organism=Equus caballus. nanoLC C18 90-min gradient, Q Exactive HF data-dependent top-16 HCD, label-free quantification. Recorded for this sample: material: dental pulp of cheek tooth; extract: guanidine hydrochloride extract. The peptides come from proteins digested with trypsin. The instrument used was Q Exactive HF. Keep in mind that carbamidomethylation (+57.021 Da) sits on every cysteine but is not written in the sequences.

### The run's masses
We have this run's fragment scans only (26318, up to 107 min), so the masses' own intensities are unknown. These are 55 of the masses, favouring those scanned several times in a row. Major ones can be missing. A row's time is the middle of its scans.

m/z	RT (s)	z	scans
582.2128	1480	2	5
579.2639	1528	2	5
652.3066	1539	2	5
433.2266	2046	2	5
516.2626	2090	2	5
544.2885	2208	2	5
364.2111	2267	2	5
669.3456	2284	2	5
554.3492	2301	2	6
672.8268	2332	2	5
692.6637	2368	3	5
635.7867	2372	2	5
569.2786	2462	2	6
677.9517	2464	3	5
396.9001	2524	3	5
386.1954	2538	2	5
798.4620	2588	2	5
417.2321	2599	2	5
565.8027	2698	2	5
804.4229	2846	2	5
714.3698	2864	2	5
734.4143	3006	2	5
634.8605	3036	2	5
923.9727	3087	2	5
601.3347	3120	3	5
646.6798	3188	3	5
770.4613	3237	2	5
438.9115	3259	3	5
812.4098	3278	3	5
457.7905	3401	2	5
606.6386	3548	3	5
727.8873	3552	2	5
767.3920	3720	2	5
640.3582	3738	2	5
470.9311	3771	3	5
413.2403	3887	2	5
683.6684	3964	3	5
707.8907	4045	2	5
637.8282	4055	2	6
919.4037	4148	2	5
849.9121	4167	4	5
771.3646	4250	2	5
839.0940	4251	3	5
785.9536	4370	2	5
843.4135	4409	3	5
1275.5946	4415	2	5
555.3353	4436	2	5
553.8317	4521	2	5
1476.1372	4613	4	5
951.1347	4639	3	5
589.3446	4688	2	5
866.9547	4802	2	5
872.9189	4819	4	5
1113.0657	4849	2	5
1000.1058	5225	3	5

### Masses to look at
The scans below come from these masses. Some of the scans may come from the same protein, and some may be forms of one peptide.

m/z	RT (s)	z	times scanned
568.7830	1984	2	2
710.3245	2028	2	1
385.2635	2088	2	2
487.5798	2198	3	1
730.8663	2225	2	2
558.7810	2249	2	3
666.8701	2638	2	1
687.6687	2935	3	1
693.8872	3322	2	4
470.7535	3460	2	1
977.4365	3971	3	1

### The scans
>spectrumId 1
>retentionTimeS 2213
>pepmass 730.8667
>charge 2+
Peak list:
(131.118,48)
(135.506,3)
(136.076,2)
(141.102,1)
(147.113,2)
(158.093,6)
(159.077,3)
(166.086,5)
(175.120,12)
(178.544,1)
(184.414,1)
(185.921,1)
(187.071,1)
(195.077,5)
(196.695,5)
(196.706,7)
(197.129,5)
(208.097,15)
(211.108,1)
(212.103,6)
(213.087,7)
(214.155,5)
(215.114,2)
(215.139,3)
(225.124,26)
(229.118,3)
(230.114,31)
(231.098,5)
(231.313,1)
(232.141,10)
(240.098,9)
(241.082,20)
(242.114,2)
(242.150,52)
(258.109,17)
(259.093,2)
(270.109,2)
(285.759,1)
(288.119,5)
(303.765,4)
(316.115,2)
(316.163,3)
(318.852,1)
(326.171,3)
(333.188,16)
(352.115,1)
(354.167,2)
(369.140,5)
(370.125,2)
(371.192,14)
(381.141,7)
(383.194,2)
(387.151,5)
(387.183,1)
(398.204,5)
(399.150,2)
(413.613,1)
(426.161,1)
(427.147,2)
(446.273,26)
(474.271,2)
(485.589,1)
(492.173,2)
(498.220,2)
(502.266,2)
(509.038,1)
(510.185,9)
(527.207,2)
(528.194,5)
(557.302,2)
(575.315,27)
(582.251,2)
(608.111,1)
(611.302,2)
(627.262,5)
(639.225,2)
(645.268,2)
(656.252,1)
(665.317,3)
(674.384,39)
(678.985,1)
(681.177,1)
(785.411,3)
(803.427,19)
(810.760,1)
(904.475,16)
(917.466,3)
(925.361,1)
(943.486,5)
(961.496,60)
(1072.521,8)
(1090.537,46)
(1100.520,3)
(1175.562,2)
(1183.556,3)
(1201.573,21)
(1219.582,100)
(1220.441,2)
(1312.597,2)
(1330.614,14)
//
Annotation: 158.093 y_1-NH3, 159.077 int(GT), 175.120 y_1, 187.071 int(EG), 197.129 int(LT-H2O), 211.108 int(EV-H2O), 213.087 int(TE-H2O), 214.155 a_2, 215.114 y_2-NH3, 215.139 int(LT), 225.124 b_2-NH3, 229.118 int(EV), 230.114 int(QE-CO), 231.098 int(TE), 232.141 y_2, 240.098 int(QE-H2O), 241.082 int(EE-H2O), 242.150 b_2, 258.109 int(QE), 259.093 int(EE), 270.109 int(EGT-H2O), 288.119 int(EGT), 316.115 int(EEG), 316.163 y_3-NH3, 333.188 y_3, 354.167 b_3-NH3, 369.140 int(QEE-H2O), 371.192 b_3, 387.151 int(QEE), 446.273 y_4, 557.302 y_5-H2O, 575.315 y_5, 665.317 y_12-H2O++, 674.384 y_6, 785.411 y_7-H2O, 803.427 y_7, 904.475 y_8, 943.486 y_9-H2O, 961.496 y_9, 1072.521 y_10-H2O, 1090.537 y_10, 1201.573 y_11-H2O, 1219.582 y_11, 1330.614 y_12-NH3
Match: IQEEGTEVELTGR - 0.99
From: Alpha-2-macroglobulin (A2M, F6RI47)

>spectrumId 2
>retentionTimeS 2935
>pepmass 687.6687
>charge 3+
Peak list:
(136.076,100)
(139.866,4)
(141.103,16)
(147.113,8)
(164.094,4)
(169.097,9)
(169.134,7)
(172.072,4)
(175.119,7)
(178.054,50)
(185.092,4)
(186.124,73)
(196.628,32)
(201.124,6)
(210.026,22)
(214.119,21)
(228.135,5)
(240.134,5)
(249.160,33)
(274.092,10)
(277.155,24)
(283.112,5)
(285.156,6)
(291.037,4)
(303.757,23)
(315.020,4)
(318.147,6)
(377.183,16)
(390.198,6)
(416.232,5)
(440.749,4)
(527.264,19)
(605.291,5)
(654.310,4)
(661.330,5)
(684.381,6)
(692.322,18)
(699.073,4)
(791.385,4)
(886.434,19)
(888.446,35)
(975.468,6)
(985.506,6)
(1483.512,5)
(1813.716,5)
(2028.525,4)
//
Annotation: 136.076 immonium Y, 147.113 y_1, 172.072 int(NG), 185.092 int(SP), 186.124 a_2, 214.119 b_2, 228.135 int(IN), 249.160 int(YI-CO), 277.155 int(YI), 285.156 int(ING), 318.147 int(GIM(ox)), 377.183 b_3, 390.198 y_3, 605.291 y_5, 661.330 b_6, 692.322 y_6, 791.385 y_7, 888.446 y_8, 975.468 y_9
Match: NVYINGIM(ox)YSPVSNTNEK as its M+2 isotope - 0.99
From: Alpha-2-macroglobulin (A2M, F6RI47)

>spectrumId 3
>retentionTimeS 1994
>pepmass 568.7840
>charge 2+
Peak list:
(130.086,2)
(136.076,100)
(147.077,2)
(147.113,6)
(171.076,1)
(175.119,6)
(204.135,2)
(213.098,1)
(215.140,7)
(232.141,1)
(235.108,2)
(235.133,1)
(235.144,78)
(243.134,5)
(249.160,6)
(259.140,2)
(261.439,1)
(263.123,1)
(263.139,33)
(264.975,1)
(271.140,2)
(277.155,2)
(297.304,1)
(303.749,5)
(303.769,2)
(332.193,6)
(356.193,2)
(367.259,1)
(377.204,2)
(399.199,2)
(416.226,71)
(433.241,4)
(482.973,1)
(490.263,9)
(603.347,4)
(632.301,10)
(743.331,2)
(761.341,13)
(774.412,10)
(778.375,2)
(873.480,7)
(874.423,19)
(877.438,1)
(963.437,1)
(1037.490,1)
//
Annotation: 136.076 immonium Y, 175.119 y_1, 215.140 int(LE-CO), 232.141 y_2, 235.144 a_2, 243.134 int(LE), 249.160 int(YL-CO), 263.139 b_2, 277.155 int(YL), 399.199 y_4-NH3, 416.226 y_4, 632.301 y_6, 743.331 y_7-H2O, 761.341 y_7, 874.423 y_8, 1037.490 y_9
Match: VYLETDPSGR - 0.99
From: Scinderin (SCIN, A0A3Q2KS36)

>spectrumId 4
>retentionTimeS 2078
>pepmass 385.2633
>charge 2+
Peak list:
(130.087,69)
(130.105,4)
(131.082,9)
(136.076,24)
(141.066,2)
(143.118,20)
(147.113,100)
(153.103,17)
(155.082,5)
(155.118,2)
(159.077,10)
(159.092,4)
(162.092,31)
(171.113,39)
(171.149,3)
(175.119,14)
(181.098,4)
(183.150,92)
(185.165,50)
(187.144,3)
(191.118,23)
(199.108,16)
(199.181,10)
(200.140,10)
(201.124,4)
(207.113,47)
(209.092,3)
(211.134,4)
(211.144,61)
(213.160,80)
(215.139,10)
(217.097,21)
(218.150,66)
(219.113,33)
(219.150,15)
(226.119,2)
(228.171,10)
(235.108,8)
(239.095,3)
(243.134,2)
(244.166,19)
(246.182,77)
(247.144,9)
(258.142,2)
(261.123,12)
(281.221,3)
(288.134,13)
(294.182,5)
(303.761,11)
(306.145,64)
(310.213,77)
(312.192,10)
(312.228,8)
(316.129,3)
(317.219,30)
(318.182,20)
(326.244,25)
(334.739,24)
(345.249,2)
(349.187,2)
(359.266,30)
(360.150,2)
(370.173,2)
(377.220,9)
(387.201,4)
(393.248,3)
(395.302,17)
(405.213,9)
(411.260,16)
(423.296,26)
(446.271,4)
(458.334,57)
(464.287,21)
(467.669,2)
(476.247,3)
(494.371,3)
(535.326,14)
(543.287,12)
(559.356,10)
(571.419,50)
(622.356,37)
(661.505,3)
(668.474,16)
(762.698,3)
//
Annotation: 130.087 y_1-NH3, 147.113 y_1, 171.113 a_2, 181.098 b_2-H2O, 199.108 b_2, 228.171 y_2-H2O, 246.182 y_2, 294.182 b_3-H2O, 310.213 int(PIV), 312.192 b_3, 312.228 int(VIV), 326.244 int(IVI), 334.739 y_6++, 359.266 y_3, 393.248 b_4-H2O, 411.260 b_4, 423.296 int(PIVI), 458.334 y_4, 571.419 y_5, 668.474 y_6
Match: TPIVIVK - 0.98
From: Scinderin (SCIN, A0A3Q2KS36)

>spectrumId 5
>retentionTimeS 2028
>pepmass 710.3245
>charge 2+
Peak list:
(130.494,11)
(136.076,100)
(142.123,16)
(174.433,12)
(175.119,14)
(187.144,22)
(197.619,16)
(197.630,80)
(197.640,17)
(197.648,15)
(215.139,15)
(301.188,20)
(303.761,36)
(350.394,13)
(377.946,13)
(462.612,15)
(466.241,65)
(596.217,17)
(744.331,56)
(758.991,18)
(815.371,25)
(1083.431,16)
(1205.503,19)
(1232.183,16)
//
Annotation: 136.076 immonium Y, 175.119 y_1, 187.144 a_2, 215.139 b_2, 466.241 y_4, 744.331 y_6, 815.371 y_7, 1205.503 y_11
Match: LTSDSTAYDYAGR - 0.90
From: Cytochrome c oxidase subunit 7A2 like (COX7A2L, F7CBF8)

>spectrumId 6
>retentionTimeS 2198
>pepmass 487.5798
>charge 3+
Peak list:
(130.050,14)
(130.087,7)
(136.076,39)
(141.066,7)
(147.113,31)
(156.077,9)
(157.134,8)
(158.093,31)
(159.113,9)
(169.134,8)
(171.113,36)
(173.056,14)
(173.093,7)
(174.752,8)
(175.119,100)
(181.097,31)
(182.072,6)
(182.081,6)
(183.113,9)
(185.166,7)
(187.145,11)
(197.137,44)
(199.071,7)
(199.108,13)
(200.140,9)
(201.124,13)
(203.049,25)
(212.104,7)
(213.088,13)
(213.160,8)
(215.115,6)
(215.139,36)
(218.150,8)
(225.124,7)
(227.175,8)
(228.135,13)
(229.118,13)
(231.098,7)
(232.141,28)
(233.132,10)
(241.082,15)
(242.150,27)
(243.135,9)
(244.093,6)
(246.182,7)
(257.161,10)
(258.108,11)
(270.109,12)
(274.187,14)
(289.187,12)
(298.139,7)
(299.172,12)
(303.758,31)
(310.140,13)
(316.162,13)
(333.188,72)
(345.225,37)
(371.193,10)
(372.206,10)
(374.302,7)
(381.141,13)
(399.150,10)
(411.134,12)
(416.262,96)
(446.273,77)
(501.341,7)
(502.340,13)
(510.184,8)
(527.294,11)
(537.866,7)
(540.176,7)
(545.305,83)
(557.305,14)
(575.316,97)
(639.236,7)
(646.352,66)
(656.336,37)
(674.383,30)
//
Same neutral mass as scan 1, in a different charge state and at about the same time. Shared peaks include scan 1's b_2, b_3, y_1, y_2, y_3, y_4, y_5 and y_6.
Annotation: 158.093 y_1-NH3, 175.119 y_1, 215.115 y_2-NH3, 225.124 b_2-NH3, 232.141 y_2, 242.150 b_2, 316.162 y_3-NH3, 333.188 y_3, 371.193 b_3, 446.273 y_4, 557.305 y_5-H2O, 575.316 y_5, 674.383 y_6
Match: IQEEGTEVELTGR - 0.99
From: Alpha-2-macroglobulin (A2M, F6RI47)

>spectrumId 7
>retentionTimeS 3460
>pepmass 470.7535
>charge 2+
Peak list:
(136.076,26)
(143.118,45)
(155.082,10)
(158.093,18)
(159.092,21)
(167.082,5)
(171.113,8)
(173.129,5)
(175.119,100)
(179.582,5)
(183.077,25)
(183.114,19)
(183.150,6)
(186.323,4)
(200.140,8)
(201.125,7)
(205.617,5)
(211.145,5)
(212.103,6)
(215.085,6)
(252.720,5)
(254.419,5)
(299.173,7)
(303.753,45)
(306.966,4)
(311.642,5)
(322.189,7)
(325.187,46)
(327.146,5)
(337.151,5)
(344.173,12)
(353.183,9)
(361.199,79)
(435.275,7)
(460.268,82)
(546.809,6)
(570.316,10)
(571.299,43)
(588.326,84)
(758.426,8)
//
Annotation: 143.118 int(GL-CO), 155.082 a_2, 158.093 y_1-NH3, 159.092 immonium W, 171.113 int(GL), 175.119 y_1, 183.077 b_2, 212.103 a_3, 299.173 int(GLQ), 325.187 a_4, 344.173 y_2-NH3, 353.183 b_4, 361.199 y_2, 460.268 y_3, 570.316 y_4-H2O, 571.299 y_4-NH3, 588.326 y_4, 758.426 y_6
Match: (pyro)-QAGLQVWR - 0.99
From: Scinderin (SCIN, A0A3Q2KS36)

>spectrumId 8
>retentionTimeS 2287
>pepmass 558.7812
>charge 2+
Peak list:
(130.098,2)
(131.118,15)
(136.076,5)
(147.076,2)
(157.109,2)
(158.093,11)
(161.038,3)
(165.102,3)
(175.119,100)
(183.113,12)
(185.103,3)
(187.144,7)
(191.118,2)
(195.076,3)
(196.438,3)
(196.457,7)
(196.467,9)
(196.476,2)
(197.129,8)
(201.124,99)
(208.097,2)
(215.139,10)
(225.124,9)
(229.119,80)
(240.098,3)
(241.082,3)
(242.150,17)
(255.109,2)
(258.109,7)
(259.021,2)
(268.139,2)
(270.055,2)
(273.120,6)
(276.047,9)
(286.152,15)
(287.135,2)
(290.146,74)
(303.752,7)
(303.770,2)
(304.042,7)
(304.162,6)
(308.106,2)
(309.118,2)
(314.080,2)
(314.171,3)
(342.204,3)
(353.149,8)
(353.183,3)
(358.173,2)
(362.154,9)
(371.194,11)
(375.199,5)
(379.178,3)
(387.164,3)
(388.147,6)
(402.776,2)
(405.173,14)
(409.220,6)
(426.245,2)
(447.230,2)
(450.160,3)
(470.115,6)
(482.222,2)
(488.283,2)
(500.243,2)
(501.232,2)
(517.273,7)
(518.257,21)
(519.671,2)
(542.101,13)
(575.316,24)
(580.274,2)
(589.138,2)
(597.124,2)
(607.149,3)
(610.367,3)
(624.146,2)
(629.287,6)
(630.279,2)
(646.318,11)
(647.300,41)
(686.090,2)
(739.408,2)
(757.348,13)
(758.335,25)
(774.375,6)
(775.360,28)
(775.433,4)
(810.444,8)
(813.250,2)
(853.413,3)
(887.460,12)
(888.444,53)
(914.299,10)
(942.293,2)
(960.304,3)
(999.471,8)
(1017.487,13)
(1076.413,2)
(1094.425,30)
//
Annotation: 157.109 y_1-H2O, 158.093 y_1-NH3, 175.119 y_1, 201.124 a_2, 229.119 b_2, 240.098 int(EQ-H2O), 242.150 int(QL), 258.109 int(EQ), 273.120 y_2-NH3, 290.146 y_2, 342.204 b_3, 353.183 int(LEQ-H2O), 371.194 int(LEQ), 379.178 y_6-H2O++, 387.164 y_3-H2O, 388.147 y_3-NH3, 405.173 y_3, 500.243 y_4-H2O, 501.232 y_4-NH3, 518.257 y_4, 629.287 y_5-NH3, 646.318 y_5, 757.348 y_6-H2O, 758.335 y_6-NH3, 775.360 y_6, 888.444 y_7
Match: DLLEQLDDR - 0.99
From: E3 ubiquitin-protein ligase TRIM65 (TRIM65, F6UUT2)

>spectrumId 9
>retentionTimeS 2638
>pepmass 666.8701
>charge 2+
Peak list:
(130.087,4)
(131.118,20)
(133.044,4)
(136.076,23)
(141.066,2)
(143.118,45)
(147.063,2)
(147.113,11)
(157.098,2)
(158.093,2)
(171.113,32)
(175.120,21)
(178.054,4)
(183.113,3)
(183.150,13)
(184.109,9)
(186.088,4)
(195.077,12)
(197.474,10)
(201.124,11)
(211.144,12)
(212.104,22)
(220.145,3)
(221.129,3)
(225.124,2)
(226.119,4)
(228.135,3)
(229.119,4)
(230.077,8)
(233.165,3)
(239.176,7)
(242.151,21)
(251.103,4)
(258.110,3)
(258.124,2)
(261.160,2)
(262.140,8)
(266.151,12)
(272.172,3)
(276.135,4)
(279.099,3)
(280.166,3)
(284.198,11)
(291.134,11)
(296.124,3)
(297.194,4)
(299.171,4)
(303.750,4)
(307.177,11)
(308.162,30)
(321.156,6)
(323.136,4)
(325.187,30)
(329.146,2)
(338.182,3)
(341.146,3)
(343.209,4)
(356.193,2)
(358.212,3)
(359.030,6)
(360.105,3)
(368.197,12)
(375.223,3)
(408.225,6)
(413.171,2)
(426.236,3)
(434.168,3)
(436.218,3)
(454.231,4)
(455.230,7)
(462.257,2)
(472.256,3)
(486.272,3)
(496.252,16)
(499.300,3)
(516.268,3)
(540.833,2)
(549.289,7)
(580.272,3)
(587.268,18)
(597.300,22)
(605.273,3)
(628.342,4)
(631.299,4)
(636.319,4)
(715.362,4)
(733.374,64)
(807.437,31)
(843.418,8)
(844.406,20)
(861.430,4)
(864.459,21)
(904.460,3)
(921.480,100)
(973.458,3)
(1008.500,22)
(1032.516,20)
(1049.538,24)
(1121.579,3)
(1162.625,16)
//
Annotation: 136.076 immonium Y, 143.118 a_2, 158.093 y_1-NH3, 171.113 b_2, 175.120 y_1, 183.150 int(PL-CO), 186.088 int(QG), 211.144 int(PL), 242.151 int(LQ), 284.198 b_3, 299.171 int(LQG), 321.156 y_2-NH3, 338.182 y_2, 356.193 int(LQGG), 496.252 y_4, 516.268 y_10-H2O++, 580.272 y_5-NH3, 597.300 y_5, 807.437 y_7, 864.459 y_8, 904.460 y_9-NH3, 921.480 y_9, 1032.516 y_10-NH3, 1049.538 y_10, 1162.625 y_11
Match: AVLQGGPLTGTYR - 0.99
From: Carbonic anhydrase (CA2, F6YS25)
Probably co-isolated: NPLFQPSSSLDK, charge 2, m/z 666.85; its peaks: 147.113 y_1, 212.104 b_2, 262.140 y_2, 325.187 b_3, 375.223 y_3, 462.257 y_4, 472.256 b_4, 549.289 y_5, 636.319 y_6, 733.374 y_7, 861.430 y_8, 1008.500 y_9, 1121.579 y_10

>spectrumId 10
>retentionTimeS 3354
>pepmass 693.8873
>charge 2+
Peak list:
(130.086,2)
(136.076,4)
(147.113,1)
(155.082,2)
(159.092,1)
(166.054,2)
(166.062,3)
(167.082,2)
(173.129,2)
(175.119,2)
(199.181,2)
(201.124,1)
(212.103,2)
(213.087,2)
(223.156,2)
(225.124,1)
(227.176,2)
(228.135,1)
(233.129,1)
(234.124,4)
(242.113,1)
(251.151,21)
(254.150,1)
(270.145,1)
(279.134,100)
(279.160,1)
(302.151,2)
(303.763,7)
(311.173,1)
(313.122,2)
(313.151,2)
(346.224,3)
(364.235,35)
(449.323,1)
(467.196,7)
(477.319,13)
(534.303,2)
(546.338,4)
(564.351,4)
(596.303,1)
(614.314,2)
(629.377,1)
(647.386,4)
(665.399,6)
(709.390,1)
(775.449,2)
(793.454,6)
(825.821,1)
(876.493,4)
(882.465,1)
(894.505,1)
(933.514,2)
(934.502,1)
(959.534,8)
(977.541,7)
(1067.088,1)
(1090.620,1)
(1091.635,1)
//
Annotation: 136.076 immonium Y, 173.129 int(IS-CO), 199.181 int(LI-CO), 201.124 int(IS), 223.156 a_2, 227.176 int(LI), 251.151 b_2, 279.134 y_2, 346.224 b_3-H2O, 364.235 b_3, 449.323 a_4, 477.319 b_4, 546.338 b_5-H2O, 564.351 b_5, 647.386 b_6-H2O, 665.399 b_6, 775.449 b_7-H2O, 793.454 b_7, 876.493 b_8-H2O, 894.505 b_8, 977.541 b_9-H2O, 1090.620 b_10-H2O
Match: IHLISTQTTIPY - 0.99
From: Fibrinogen gamma chain (FGG, F6W2Y1)

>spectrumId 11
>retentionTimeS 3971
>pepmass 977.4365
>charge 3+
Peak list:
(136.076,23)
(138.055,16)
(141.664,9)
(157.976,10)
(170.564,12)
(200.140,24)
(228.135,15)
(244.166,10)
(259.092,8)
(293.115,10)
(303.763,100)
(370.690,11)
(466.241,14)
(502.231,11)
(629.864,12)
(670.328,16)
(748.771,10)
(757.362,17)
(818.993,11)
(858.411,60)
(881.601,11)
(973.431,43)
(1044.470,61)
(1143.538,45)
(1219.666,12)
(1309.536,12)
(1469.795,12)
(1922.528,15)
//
Annotation: nothing assigned
Match: no peptide assigned

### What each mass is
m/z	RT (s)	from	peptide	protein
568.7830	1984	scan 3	VYLETDPSGR	SCIN
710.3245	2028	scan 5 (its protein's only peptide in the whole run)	LTSDSTAYDYAGR	COX7A2L (rests on one peptide)
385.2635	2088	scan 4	TPIVIVK	SCIN
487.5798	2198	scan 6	IQEEGTEVELTGR	A2M
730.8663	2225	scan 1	IQEEGTEVELTGR	A2M
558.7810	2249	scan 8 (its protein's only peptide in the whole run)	DLLEQLDDR	TRIM65 (rests on one peptide)
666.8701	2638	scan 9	AVLQGGPLTGTYR	CA2
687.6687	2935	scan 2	NVYINGIM(ox)YSPVSNTNEK as its M+2 isotope	A2M
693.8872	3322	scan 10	IHLISTQTTIPY	FGG
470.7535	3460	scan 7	(pyro)-QAGLQVWR	SCIN
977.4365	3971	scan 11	no label	-

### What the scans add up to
- Scans 1, 2 and 6: 2 peptides of Alpha-2-macroglobulin (A2M, F6RI47). These scans cover residues 326-338 and 649-666 of its 1476 residues.
- Scans 3, 4 and 7: 3 peptides of Scinderin (SCIN, A0A3Q2KS36). These scans cover residues 16-23, 676-685 and 689-695 of its 714 residues.